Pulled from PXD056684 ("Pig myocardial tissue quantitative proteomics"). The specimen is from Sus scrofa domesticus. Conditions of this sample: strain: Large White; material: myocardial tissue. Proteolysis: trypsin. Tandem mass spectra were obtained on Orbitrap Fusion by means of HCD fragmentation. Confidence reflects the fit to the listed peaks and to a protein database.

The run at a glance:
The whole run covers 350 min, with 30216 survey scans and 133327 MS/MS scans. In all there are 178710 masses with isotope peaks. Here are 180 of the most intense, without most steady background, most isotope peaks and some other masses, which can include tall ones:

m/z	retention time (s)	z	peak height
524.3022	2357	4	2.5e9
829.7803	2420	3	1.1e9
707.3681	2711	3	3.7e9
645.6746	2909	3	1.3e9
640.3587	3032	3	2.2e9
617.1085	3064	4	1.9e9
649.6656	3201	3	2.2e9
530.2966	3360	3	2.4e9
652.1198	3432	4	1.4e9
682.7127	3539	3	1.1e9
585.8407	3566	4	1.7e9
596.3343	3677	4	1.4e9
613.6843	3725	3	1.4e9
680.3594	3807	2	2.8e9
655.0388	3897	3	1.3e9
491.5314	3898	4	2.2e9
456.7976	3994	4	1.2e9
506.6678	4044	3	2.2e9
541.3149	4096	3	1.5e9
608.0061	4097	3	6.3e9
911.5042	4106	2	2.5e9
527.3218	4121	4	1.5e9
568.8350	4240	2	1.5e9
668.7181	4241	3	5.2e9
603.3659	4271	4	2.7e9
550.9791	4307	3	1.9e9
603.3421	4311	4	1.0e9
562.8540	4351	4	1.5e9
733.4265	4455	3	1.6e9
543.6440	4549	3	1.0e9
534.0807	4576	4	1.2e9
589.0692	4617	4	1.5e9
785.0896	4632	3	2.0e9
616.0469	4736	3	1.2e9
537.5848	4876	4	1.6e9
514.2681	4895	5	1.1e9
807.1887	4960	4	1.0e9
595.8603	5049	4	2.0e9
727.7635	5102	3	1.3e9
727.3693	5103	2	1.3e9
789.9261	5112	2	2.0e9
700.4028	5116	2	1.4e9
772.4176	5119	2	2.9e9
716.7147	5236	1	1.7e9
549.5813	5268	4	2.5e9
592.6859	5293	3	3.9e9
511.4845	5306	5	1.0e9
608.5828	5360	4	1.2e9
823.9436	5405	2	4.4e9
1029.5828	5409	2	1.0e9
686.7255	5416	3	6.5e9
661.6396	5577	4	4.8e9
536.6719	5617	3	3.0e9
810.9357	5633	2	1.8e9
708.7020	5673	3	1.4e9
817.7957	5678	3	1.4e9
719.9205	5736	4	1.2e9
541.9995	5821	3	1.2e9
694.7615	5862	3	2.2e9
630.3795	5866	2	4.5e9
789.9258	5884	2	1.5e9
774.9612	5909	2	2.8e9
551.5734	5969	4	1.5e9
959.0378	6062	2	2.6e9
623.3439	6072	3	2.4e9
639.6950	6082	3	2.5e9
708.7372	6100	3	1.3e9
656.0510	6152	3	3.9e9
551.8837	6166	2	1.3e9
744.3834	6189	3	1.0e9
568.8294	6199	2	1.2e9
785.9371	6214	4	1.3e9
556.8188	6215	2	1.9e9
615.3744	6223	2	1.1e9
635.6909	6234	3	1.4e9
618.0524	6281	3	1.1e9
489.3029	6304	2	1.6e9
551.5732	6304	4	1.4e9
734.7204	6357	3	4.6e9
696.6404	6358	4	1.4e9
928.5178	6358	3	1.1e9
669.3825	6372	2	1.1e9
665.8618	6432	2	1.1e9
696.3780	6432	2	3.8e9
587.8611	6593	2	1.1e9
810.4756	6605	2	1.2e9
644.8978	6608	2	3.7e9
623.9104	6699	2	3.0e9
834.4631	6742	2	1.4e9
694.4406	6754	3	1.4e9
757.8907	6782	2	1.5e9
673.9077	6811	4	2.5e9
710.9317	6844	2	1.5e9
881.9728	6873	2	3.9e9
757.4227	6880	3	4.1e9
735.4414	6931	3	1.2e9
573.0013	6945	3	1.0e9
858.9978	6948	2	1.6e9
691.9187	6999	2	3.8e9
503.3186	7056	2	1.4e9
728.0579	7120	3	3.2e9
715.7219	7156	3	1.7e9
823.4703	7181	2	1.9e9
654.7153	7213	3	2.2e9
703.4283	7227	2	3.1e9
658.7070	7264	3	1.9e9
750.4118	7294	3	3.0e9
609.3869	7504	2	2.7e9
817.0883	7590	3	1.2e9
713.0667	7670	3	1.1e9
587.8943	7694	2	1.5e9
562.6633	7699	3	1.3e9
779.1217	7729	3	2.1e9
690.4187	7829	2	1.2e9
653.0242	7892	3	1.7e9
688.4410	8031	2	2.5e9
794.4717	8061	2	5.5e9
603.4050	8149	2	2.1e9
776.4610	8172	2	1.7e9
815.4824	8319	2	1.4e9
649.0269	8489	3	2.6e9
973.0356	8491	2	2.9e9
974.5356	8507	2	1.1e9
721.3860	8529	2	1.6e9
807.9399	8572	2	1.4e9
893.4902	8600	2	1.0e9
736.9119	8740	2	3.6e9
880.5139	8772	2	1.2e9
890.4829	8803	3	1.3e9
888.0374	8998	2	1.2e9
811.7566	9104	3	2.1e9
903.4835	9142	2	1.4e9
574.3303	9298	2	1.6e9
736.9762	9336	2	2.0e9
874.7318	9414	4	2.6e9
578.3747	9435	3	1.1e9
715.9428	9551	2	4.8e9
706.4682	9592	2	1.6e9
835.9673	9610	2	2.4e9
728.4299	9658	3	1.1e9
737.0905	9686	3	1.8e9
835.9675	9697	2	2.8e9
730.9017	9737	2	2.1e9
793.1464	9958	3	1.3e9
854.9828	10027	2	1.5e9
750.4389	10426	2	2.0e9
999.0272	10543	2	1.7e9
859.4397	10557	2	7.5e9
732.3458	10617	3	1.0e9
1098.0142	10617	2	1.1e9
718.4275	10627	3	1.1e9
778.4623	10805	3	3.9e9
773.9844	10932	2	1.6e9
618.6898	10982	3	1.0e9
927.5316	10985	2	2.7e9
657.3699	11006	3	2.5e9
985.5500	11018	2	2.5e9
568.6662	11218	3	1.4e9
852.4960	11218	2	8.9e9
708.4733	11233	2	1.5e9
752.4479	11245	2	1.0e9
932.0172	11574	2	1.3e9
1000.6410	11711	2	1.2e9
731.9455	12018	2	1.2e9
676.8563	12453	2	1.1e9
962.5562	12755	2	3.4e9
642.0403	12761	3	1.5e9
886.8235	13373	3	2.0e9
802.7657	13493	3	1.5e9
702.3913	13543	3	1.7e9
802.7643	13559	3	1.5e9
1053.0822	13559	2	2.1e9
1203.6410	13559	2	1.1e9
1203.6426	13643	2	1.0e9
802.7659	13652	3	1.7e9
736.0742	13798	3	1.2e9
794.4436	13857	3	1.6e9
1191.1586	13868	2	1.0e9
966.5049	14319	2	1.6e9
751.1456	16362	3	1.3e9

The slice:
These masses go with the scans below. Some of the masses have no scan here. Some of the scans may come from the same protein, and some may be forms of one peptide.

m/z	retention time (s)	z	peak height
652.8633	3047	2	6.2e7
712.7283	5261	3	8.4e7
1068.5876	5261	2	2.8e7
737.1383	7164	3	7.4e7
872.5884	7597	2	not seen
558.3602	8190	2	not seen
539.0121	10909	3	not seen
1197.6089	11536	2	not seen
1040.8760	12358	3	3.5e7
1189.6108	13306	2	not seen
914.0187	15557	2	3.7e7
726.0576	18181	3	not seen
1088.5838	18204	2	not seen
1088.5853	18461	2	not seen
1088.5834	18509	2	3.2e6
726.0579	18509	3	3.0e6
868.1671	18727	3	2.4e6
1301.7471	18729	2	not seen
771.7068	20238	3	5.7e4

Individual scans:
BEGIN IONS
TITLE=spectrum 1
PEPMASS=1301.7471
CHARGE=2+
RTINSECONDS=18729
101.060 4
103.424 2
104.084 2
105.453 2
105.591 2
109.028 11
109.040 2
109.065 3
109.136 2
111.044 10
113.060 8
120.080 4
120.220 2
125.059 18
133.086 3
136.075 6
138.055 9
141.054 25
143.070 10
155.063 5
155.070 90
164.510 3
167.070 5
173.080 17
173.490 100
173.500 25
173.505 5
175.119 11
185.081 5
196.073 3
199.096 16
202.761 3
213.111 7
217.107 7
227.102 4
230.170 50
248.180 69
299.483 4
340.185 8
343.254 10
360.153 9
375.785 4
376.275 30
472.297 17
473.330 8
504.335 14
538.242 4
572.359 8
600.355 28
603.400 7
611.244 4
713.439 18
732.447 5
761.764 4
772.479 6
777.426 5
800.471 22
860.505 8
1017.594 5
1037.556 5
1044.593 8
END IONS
Ranked matches:
1. [+229.1629]-LEQLSPFPFDLLLQEVQK[+229.1629] - 0.99
Protein: 2-oxoglutarate dehydrogenase complex component E1 (OGDH, A0A286ZV48)
Peak assignments:
mz,ion
376.275,y1
504.335,y2
603.400,y3
732.447,y4
860.505,y5
343.254,b1
472.297,b2
600.355,b3
713.439,b4
800.471,b5
1044.593,b7
572.359,a3
772.479,a5
360.153,int(PFD)
120.080,imm. F
230.170,intact tag

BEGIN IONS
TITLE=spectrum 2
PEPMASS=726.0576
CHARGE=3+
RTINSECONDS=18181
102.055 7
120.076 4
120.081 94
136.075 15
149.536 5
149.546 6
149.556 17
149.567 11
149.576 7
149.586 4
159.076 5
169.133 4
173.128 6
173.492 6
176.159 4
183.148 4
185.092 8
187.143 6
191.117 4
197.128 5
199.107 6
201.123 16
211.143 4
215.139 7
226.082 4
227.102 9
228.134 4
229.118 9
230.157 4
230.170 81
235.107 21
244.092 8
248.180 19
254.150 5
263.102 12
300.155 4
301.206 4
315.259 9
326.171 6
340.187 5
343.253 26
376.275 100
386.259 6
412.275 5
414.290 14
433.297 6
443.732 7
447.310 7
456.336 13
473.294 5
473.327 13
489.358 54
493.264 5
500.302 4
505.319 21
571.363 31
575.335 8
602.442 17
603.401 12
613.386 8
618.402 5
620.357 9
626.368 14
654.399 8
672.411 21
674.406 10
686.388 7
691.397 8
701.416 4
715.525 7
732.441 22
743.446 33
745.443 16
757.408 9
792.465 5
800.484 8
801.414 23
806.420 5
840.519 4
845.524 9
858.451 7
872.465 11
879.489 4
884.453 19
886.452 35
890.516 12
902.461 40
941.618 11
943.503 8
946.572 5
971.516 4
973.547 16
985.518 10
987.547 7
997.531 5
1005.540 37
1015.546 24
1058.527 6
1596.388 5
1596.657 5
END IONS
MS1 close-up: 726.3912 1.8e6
Ranked matches:
1. [+229.1629]-LLDTAFDLDAFK[+229.1629]N[+0.9840]FS - 0.90
Protein: 2-oxoglutarate dehydrogenase complex component E1 (OGDH, A0A286ZV48)
Peak assignments:
mz,ion
872.465,y5
943.503,y6
1058.527,y7
343.253,b1
456.336,b2
571.363,b3
672.411,b4
743.446,b5
890.516,b6
1005.540,b7
235.107,y2-H2O
654.399,b4-H2O
315.259,a1
300.155,int(LDA)
620.357,int(FK[+229.1629]N[+0.9840])
691.397,int(DAFK[+229.1629])
120.081,imm. F
230.170,intact tag

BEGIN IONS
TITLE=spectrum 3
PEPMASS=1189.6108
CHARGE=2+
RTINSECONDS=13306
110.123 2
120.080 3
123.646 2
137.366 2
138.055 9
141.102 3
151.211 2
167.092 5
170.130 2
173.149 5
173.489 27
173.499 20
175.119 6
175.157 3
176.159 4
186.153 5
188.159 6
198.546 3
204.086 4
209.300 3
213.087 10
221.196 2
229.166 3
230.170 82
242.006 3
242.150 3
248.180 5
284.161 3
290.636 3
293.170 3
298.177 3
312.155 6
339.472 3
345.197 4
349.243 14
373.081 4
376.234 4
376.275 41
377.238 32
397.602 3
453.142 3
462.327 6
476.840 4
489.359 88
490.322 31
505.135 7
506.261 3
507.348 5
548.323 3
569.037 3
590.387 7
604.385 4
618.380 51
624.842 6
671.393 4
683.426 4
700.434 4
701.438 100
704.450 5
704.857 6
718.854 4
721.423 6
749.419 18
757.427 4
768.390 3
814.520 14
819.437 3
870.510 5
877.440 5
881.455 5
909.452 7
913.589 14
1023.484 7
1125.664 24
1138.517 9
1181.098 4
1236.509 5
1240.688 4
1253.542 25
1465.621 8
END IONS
Ranked matches:
1. [+229.1629]-FLQMC[+57.0215]NDDPDVLPDLK[+229.1629] - 0.99
Protein: 2-oxoglutarate dehydrogenase complex component E1 (OGDH, A0A286ZV48)
Peak assignments:
mz,ion
376.275,y1
489.359,y2
604.385,y3
701.438,y4
814.520,y5
913.589,y6
1125.664,y8
1240.688,y9
377.238,b1
490.322,b2
618.380,b3
749.419,b4
909.452,b5
1023.484,b6
1138.517,b7
1253.542,b8
1465.621,b10
683.426,y4-H2O
1236.509,b8-NH3
349.243,a1
462.327,a2
590.387,a3
721.423,a4
881.455,a5
1181.098,p-NH3 2+
213.087,int(DP)
242.150,int(LQ)
312.155,int(PDV)
505.135,int(C[+57.0215]NDD)
120.080,imm. F
230.170,intact tag

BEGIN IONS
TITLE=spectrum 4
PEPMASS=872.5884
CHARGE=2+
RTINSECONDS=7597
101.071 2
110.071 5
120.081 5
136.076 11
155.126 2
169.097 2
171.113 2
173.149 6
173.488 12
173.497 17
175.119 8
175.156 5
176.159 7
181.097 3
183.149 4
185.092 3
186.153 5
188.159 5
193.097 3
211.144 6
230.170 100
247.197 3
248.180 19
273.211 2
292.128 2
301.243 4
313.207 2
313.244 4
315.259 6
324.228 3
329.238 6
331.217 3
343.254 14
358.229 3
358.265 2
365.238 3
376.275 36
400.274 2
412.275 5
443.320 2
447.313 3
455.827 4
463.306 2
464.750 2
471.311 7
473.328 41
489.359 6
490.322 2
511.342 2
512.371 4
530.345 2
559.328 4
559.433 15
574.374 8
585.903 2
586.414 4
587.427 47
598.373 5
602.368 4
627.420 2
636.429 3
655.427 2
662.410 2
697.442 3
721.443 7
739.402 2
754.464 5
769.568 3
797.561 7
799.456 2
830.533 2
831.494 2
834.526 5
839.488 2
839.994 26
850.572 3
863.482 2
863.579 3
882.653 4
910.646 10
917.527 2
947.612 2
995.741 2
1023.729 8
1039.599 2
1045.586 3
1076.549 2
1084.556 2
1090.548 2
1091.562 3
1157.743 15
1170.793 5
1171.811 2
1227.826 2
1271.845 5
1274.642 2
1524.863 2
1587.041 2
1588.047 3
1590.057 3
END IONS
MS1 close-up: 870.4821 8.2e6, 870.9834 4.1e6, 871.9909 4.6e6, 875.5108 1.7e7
Ranked matches:
1. [+229.1629]-K[+229.1629]PLIIFTPK[+229.1629] - 0.99
Protein: 2-oxoglutarate dehydrogenase complex component E1 (OGDH, A0A286ZV48)
Peak assignments:
mz,ion
376.275,y1
473.328,y2
574.374,y3
721.443,y4
834.526,y5
947.612,y6
1157.743,y8
587.427,b1
797.561,b3
910.646,b4
455.827,b4 2+
1023.729,b5
512.371,b5 2+
1170.793,b6
585.903,b6 2+
1271.845,b7
636.429,b7 2+
358.265,y1-H2O
447.313,b4-NH3 2+
627.420,b7-H2O 2+
559.433,a1
769.568,a3
882.653,a4
995.741,a5
863.579,p-H2O 2+
324.228,int(PLI)
120.081,imm. F
230.170,intact tag

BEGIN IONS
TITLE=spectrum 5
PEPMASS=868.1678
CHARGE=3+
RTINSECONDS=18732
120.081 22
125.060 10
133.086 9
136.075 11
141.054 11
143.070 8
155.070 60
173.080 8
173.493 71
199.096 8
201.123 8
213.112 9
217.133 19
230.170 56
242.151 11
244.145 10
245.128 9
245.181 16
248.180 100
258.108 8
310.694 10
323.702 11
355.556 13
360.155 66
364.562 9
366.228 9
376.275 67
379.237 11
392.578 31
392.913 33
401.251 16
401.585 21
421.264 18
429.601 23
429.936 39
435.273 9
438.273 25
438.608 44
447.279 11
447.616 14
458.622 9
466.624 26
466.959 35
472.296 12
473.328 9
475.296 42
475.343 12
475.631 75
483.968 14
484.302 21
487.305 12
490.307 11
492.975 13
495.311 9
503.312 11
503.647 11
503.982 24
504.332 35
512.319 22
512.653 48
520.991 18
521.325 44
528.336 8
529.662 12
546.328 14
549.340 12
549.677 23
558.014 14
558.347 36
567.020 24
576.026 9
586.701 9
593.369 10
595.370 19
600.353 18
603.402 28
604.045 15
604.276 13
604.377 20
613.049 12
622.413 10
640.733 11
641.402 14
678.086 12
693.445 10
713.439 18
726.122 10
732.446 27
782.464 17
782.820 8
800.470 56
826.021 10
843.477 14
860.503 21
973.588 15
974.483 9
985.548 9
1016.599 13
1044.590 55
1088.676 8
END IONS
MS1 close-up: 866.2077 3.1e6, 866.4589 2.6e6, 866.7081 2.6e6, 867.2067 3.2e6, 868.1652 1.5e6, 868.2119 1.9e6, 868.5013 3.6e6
The same neutral mass as scan 1, in a different charge state and at about the same time. Shared peaks include scan 1's b4, b5, b7, y1, y2, y3, y4 and y5.
Ranked matches:
1. [+229.1629]-LEQLSPFPFDLLLQEVQK[+229.1629] - 0.99
Protein: 2-oxoglutarate dehydrogenase complex component E1 (OGDH, A0A286ZV48)
Peak assignments:
mz,ion
376.275,y1
504.332,y2
603.402,y3
732.446,y4
860.503,y5
973.588,y6
472.296,b2
600.353,b3
713.439,b4
800.470,b5
1044.590,b7
843.477,y5-NH3
782.464,b5-H2O
1016.599,a7
120.081,imm. F
230.170,intact tag
Apparently also in the isolation window: [+229.1629]-LMAGQEDSNGC[+57.0215]INYEAFVK[+229.1629]/3 at m/z 868.76, with y2 475.343, y3 622.413, y4 693.445, b7 974.483, y6 985.548

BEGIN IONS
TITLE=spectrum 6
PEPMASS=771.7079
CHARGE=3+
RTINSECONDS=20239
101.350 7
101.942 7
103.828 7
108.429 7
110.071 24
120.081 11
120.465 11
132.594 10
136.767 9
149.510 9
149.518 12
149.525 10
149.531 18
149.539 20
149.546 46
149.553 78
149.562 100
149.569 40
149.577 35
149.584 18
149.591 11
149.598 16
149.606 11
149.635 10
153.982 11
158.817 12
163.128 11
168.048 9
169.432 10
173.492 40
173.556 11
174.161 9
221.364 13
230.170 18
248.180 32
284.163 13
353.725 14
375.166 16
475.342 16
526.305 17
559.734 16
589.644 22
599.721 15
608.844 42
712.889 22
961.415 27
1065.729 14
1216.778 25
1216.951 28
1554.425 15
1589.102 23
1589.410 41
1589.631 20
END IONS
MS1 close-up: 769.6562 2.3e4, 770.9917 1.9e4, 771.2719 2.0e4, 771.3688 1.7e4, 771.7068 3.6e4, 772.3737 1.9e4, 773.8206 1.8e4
Ranked matches: not identified

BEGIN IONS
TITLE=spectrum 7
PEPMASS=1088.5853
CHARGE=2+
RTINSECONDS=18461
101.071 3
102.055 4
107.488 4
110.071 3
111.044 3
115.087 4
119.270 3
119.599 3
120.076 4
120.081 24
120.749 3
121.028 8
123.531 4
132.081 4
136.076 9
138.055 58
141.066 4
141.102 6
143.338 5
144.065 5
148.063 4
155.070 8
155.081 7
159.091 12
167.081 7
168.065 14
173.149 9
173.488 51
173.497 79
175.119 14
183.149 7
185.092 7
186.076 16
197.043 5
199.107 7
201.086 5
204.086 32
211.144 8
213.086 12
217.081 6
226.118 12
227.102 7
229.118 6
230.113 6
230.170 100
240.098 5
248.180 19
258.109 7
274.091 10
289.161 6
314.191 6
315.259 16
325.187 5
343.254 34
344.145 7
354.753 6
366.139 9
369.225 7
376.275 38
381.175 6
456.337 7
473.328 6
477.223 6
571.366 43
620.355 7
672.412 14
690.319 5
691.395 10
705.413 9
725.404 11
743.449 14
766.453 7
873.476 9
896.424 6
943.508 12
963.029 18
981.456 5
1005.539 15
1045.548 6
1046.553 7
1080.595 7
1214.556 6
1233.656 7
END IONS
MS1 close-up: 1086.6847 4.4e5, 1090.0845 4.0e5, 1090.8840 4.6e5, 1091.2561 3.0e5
The same neutral mass as scan 2, in a different charge state, but 5 min later. The peaks in common include scan 2's b1, b2, b3, b4, b5, b7 and y6.
Ranked matches:
1. [+229.1629]-LLDTAFDLDAFK[+229.1629]N[+0.9840]FS - 0.90
Protein: 2-oxoglutarate dehydrogenase complex component E1 (OGDH, A0A286ZV48)
Peak assignments:
mz,ion
725.404,y4
943.508,y6
343.254,b1
456.337,b2
571.366,b3
672.412,b4
743.449,b5
1005.539,b7
1233.656,b9
315.259,a1
120.081,imm. F
230.170,intact tag

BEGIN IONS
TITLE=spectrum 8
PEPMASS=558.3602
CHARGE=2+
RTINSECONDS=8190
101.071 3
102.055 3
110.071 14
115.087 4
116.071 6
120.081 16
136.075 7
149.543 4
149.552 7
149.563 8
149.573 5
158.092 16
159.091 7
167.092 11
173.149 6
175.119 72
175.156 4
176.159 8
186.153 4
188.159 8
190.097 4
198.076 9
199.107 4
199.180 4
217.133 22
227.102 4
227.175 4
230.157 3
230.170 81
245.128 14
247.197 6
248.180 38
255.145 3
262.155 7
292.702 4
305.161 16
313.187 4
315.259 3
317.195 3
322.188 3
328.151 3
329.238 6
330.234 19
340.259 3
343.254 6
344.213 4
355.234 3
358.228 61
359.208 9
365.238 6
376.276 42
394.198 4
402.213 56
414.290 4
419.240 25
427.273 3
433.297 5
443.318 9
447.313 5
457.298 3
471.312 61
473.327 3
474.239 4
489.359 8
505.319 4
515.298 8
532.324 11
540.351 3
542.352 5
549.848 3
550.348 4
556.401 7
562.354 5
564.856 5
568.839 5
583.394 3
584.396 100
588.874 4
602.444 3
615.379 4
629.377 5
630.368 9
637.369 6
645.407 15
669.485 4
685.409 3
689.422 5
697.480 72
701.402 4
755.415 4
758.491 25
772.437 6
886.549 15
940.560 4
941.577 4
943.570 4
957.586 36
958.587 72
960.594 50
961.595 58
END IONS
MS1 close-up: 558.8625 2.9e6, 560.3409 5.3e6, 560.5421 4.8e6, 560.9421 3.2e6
Ranked matches:
1. [+229.1629]-QILLPFR - 0.99
Protein: 2-oxoglutarate dehydrogenase complex component E1 (OGDH, A0A286ZV48)
Peak assignments:
mz,ion
175.119,y1
322.188,y2
419.240,y3
532.324,y4
645.407,y5
758.491,y6
358.228,b1
471.312,b2
584.396,b3
697.480,b4
158.092,y1-NH3
305.161,y2-NH3
402.213,y3-NH3
515.298,y4-NH3
330.234,a1
443.318,a2
556.401,a3
669.485,a4
549.848,p-NH3 2+
199.180,int(IL-CO)
217.133,int(PF-CO)
227.175,int(IL)
245.128,int(PF)
340.259,int(ILL)
101.071,imm. Q
120.081,imm. F
230.170,intact tag
550.348,p-NH3 2+ M+1

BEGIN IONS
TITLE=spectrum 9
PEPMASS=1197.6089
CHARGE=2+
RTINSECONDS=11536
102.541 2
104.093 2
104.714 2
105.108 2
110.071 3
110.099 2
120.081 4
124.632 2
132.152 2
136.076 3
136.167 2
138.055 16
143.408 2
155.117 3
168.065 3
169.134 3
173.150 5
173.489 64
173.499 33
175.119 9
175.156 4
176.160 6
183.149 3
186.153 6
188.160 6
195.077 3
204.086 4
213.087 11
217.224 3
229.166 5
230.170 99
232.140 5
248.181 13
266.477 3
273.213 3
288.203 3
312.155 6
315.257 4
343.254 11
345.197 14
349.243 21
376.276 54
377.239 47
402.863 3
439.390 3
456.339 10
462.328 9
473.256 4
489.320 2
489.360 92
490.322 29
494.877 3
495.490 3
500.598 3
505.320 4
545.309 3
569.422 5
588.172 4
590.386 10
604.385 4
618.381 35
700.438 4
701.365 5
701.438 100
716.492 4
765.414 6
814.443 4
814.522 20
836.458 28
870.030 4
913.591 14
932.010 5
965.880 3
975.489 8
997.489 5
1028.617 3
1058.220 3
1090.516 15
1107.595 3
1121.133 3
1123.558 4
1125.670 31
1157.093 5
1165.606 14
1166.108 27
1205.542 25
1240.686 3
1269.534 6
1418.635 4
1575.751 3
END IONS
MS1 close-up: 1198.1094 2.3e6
Compared with scan 3, the neutral mass is about 16.00 Da heavier. The peaks in common include that scan's y1, y2, y3, y4, y5, y6, y8 and y9. Moved by the same mass: that scan's b4 to 765.414, b8 to 1269.534.
Ranked matches:
1. [+229.1629]-FLQM[+15.9949]C[+57.0215]NDDPDVLPDLK[+229.1629] - 0.99
Protein: 2-oxoglutarate dehydrogenase complex component E1 (OGDH, A0A286ZV48)
Peak assignments:
mz,ion
376.276,y1
489.360,y2
604.385,y3
701.438,y4
814.522,y5
913.591,y6
1028.617,y7
1125.670,y8
1240.686,y9
377.239,b1
490.322,b2
618.381,b3
765.414,b4
1269.534,b8
975.489,b6-CH4SO
1090.516,b7-CH4SO
1205.542,b8-CH4SO
349.243,a1
462.328,a2
590.386,a3
1165.606,p-CH4SO 2+
213.087,int(DP)
312.155,int(PDV)
120.081,imm. F
230.170,intact tag
1166.108,p-CH4SO 2+ M+1

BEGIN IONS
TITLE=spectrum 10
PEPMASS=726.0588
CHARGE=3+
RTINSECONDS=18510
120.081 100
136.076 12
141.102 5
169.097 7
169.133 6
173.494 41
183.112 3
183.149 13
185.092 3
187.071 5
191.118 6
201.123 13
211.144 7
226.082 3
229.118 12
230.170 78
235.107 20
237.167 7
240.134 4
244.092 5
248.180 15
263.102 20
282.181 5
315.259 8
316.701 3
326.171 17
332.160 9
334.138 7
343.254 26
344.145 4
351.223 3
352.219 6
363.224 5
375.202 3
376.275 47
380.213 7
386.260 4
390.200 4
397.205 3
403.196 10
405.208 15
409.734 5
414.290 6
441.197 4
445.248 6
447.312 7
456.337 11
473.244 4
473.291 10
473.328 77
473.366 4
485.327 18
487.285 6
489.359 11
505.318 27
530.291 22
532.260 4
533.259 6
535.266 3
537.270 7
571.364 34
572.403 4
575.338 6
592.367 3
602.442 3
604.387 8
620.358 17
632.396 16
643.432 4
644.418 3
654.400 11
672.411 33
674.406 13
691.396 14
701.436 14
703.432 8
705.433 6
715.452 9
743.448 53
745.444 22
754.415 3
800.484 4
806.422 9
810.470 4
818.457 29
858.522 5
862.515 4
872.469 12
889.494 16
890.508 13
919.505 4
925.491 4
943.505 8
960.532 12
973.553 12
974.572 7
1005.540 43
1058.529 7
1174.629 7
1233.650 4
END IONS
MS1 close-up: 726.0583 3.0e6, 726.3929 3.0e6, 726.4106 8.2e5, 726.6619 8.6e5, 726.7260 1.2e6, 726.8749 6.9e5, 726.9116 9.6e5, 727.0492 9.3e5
The same neutral mass as scan 7, in a different charge state. Shared peaks include that scan's b1, b2, b3, b4, b5, b7, b9 and y6.
Ranked matches:
1. [+229.1629]-LLDTAFDLDAFK[+229.1629]N[+0.9840]FS - 0.90
Protein: 2-oxoglutarate dehydrogenase complex component E1 (OGDH, A0A286ZV48)
Peak assignments:
mz,ion
872.469,y5
943.505,y6
1058.529,y7
343.254,b1
456.337,b2
571.364,b3
672.411,b4
743.448,b5
890.508,b6
1005.540,b7
1233.650,b9
235.107,y2-H2O
925.491,y6-H2O
654.400,b4-H2O
315.259,a1
644.418,a4
715.452,a5
334.138,int(AFD)
344.145,int(DLD)
620.358,int(FK[+229.1629]N[+0.9840])
691.396,int(DAFK[+229.1629])
120.081,imm. F
230.170,intact tag

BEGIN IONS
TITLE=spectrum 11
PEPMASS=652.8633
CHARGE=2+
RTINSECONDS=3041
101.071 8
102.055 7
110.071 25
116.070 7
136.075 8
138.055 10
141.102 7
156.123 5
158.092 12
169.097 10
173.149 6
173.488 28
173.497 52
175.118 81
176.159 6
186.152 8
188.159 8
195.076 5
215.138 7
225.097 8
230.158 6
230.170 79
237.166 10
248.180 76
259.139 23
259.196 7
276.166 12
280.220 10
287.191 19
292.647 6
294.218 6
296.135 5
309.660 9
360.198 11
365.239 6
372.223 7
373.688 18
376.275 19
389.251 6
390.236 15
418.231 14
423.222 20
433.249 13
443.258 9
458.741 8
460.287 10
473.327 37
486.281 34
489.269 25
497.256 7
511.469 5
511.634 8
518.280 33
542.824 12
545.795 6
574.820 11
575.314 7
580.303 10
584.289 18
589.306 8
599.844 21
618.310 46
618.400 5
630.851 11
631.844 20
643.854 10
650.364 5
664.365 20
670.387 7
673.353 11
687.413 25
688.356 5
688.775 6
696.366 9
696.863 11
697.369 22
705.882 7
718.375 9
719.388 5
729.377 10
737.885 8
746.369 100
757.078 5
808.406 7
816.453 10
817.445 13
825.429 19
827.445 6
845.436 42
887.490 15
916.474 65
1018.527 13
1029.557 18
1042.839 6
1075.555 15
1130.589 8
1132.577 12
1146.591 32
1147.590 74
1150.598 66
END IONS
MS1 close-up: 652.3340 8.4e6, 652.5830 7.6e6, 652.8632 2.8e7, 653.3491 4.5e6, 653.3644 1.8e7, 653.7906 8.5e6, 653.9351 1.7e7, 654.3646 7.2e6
Ranked matches:
1. [+229.1629]-GMAEQVAITR - 0.99
Protein: 2-oxoglutarate dehydrogenase complex component E1 (OGDH, A0A286ZV48)
Peak assignments:
mz,ion
175.118,y1
276.166,y2
389.251,y3
460.287,y4
687.413,y6
816.453,y7
887.490,y8
1018.527,y9
287.191,b1
418.231,b2
489.269,b3
618.310,b4
746.369,b5
845.436,b6
916.474,b7
1029.557,b8
158.092,y1-NH3
259.139,y2-NH3
372.223,y3-NH3
443.258,y4-NH3
670.387,y6-NH3
259.196,a1
390.236,a2
718.375,a5
817.445,a6
643.854,p-H2O 2+
101.071,imm. Q
102.055,imm. E
230.170,intact tag

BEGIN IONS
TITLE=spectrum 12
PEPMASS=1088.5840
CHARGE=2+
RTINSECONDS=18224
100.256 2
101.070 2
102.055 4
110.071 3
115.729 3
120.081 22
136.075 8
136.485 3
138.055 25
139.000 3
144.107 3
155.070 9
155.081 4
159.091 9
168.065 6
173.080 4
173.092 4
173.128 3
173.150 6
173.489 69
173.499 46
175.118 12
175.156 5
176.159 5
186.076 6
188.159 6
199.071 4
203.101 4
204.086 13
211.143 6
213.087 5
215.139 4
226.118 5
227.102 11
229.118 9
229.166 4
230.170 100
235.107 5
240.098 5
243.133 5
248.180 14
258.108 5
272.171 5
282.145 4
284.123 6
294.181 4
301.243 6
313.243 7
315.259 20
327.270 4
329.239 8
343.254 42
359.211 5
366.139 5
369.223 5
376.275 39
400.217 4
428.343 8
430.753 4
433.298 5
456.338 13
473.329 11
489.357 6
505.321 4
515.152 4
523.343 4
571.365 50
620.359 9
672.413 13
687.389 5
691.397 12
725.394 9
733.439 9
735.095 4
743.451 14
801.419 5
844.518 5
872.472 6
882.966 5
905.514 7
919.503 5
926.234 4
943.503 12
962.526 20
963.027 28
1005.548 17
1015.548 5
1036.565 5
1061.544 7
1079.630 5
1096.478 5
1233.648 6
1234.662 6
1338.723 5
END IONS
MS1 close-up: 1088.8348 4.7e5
The same neutral mass as scan 10, in a different charge state, but 5 min earlier. The peaks in common include scan 10's b2, b3, b4, b5, b7, b9, y5 and y6.
Ranked matches:
1. [+229.1629]-LLDTAFDLDAFK[+229.1629]N[+0.9840]FS - 0.85
2. none of these - 0.15
Protein: 2-oxoglutarate dehydrogenase complex component E1 (OGDH, A0A286ZV48)
Peak assignments:
mz,ion
872.472,y5
943.503,y6
343.254,b1
456.338,b2
571.365,b3
672.413,b4
743.451,b5
1005.548,b7
1233.648,b9
962.526,b13 2+
235.107,y2-H2O
315.259,a1
428.343,a2
620.359,int(FK[+229.1629]N[+0.9840])
691.397,int(DAFK[+229.1629])
120.081,imm. F
230.170,intact tag
963.027,b13 2+ M+1
1234.662,b9 M+1

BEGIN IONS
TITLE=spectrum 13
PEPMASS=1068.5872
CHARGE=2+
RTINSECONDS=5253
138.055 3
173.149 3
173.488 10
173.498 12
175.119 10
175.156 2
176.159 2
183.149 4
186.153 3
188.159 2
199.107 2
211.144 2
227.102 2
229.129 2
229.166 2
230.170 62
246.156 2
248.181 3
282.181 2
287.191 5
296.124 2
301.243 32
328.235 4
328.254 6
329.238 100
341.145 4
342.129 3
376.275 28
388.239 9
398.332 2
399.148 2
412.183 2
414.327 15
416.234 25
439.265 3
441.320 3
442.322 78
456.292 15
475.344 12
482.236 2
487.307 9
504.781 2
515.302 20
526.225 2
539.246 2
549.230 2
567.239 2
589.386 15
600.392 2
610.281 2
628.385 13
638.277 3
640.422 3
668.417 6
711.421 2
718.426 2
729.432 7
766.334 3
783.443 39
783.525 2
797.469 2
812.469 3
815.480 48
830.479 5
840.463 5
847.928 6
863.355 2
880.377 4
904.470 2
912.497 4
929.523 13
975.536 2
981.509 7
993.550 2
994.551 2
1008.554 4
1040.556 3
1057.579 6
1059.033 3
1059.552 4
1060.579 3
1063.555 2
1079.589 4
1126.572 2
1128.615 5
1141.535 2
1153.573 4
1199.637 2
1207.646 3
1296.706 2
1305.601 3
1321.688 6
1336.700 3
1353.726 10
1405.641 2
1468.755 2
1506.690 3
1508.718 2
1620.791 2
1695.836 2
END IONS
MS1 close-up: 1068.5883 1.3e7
Ranked matches:
1. [+229.1629]-VIPEDGPAAQNPENVK[+229.1629] - 0.99
Protein: 2-oxoglutarate dehydrogenase complex component E1 (OGDH, A0A286ZV48)
Peak assignments:
mz,ion
376.275,y1
475.344,y2
589.386,y3
718.426,y4
815.480,y5
929.523,y6
1057.579,y7
1128.615,y8
1296.706,y10
1353.726,y11
1468.755,y12
847.928,y14 2+
904.470,y15 2+
329.238,b1
442.322,b2
668.417,b4
783.443,b5
840.463,b6
1008.554,b8
1079.589,b9
1207.646,b10
1321.688,b11
797.469,y5-H2O
912.497,y6-NH3
1040.556,y7-NH3
1336.700,y11-NH3
301.243,a1
414.327,a2
640.422,a4
812.469,a6
183.149,int(IP-CO)
199.107,int(PE-CO)
211.144,int(IP)
227.102,int(PE)
341.145,int(NPE)
342.129,int(PED)
399.148,int(PEDG)
482.236,int(PAAQN)
567.239,int(PEDGPA)
230.170,intact tag

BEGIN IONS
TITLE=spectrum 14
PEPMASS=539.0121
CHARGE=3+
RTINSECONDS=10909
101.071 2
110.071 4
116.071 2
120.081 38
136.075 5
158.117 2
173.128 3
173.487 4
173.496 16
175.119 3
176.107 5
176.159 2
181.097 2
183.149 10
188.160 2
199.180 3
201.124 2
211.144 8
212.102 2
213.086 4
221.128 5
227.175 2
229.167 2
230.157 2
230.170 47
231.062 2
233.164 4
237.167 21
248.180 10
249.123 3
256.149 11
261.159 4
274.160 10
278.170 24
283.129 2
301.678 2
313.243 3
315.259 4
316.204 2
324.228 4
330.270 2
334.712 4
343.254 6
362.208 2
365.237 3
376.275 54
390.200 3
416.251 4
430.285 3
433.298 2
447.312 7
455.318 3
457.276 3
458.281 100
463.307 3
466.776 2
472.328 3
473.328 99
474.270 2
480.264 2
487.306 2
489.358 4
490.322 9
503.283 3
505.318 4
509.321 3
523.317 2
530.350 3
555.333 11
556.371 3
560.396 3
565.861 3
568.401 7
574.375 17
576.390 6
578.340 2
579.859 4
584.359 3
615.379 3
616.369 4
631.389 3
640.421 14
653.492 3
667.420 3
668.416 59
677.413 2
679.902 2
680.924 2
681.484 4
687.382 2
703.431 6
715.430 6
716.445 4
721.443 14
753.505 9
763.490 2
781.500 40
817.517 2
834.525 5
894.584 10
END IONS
Relative to scan 4, the neutral mass is about 129.15 Da lighter. Recurring here: scan 4's y1, y2, y3, y4 and y5. Shifted by that mass: scan 4's b1 to 458.281, b3 to 668.416, b4 to 781.500, b5 to 894.584.
Ranked matches:
1. [+229.1629]-K[+100.0160]PLIIFTPK[+229.1629] - 0.90
Protein: 2-oxoglutarate dehydrogenase complex component E1 (OGDH, A0A286ZV48)
Peak assignments:
mz,ion
376.275,y1
473.328,y2
237.167,y2 2+
574.375,y3
721.443,y4
834.525,y5
458.281,b1
555.333,b2
278.170,b2 2+
668.416,b3
334.712,b3 2+
781.500,b4
894.584,b5
455.318,y2-H2O
703.431,y4-H2O
763.490,b4-H2O
430.285,a1
640.421,a3
753.505,a4
183.149,int(PL-CO)
199.180,int(LI-CO)
211.144,int(PL)
221.128,int(FT-CO)
227.175,int(LI)
233.164,int(IF-CO)
249.123,int(FT)
261.159,int(IF)
324.228,int(PLI)
362.208,int(IFT)
120.081,imm. F
230.170,intact tag

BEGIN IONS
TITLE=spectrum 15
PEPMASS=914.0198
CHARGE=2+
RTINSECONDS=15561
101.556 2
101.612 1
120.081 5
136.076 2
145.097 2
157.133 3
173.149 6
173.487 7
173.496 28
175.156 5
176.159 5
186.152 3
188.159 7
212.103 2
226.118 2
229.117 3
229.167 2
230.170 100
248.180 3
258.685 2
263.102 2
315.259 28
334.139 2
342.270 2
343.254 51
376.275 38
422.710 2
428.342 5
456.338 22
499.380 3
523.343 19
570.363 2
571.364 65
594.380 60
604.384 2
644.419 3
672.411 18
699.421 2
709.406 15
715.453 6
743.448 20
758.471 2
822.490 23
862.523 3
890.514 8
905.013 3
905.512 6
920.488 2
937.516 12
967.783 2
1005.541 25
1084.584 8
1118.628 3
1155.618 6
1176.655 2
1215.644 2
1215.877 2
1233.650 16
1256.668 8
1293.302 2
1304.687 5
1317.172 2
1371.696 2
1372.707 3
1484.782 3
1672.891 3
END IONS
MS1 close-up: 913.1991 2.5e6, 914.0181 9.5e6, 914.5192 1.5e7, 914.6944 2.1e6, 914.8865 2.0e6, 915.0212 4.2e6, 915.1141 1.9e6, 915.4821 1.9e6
Compared with scan 2, the neutral mass is about 349.13 Da lighter. The peaks in common include that scan's b1, b2, b3, b4, b5, b6 and b7. Moved by the same mass: that scan's y5 to 523.343 (y2 here), y6 to 594.380 (y3 here), y7 to 709.406 (y4 here).
Ranked matches:
1. [+229.1629]-LLDTAFDLDAFK[+229.1629] - 0.99
Protein: 2-oxoglutarate dehydrogenase complex component E1 (OGDH, A0A286ZV48)
Peak assignments:
mz,ion
376.275,y1
523.343,y2
594.380,y3
709.406,y4
822.490,y5
937.516,y6
1084.584,y7
1155.618,y8
1256.668,y9
1371.696,y10
1484.782,y11
343.254,b1
456.338,b2
571.364,b3
672.411,b4
743.448,b5
890.514,b6
1005.541,b7
1118.628,b8
1233.650,b9
1304.687,b10
920.488,y6-NH3
1215.644,b9-H2O
315.259,a1
428.342,a2
644.419,a4
715.453,a5
862.523,a6
905.013,p-H2O 2+
905.512,p-NH3 2+
229.117,int(LD)
263.102,int(FD)
334.139,int(AFD)
120.081,imm. F
230.170,intact tag
1372.707,y10 M+1

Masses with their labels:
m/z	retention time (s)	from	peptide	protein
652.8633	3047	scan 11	[+229.1629]-GMAEQVAITR	OGDH
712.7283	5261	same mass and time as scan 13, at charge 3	[+229.1629]-VIPEDGPAAQNPENVK[+229.1629]	OGDH
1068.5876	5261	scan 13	[+229.1629]-VIPEDGPAAQNPENVK[+229.1629]	OGDH
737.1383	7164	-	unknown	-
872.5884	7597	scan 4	[+229.1629]-K[+229.1629]PLIIFTPK[+229.1629]	OGDH
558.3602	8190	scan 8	[+229.1629]-QILLPFR	OGDH
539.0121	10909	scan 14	[+229.1629]-K[+100.0160]PLIIFTPK[+229.1629]	OGDH
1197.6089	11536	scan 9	[+229.1629]-FLQM[+15.9949]C[+57.0215]NDDPDVLPDLK[+229.1629]	OGDH
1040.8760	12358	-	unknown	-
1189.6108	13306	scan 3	[+229.1629]-FLQMC[+57.0215]NDDPDVLPDLK[+229.1629]	OGDH
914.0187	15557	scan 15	[+229.1629]-LLDTAFDLDAFK[+229.1629]	OGDH
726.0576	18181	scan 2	[+229.1629]-LLDTAFDLDAFK[+229.1629]N[+0.9840]FS	OGDH
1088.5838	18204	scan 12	[+229.1629]-LLDTAFDLDAFK[+229.1629]N[+0.9840]FS	OGDH
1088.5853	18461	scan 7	[+229.1629]-LLDTAFDLDAFK[+229.1629]N[+0.9840]FS	OGDH
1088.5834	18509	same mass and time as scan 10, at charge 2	[+229.1629]-LLDTAFDLDAFK[+229.1629]N[+0.9840]FS	OGDH
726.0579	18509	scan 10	[+229.1629]-LLDTAFDLDAFK[+229.1629]N[+0.9840]FS	OGDH
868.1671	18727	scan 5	[+229.1629]-LEQLSPFPFDLLLQEVQK[+229.1629]	OGDH
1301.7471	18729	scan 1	[+229.1629]-LEQLSPFPFDLLLQEVQK[+229.1629]	OGDH
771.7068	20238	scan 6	unknown	-

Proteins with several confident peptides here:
- Scans 1, 2, 3, 4, 5, 7, 8, 9, 10, 11, 12, 13, 14 and 15: 8 peptides of 2-oxoglutarate dehydrogenase complex component E1 (OGDH, A0A286ZV48). These scans cover residues 755-770, 802-817, 841-856, 877-904 and 966-980 of its 980 residues.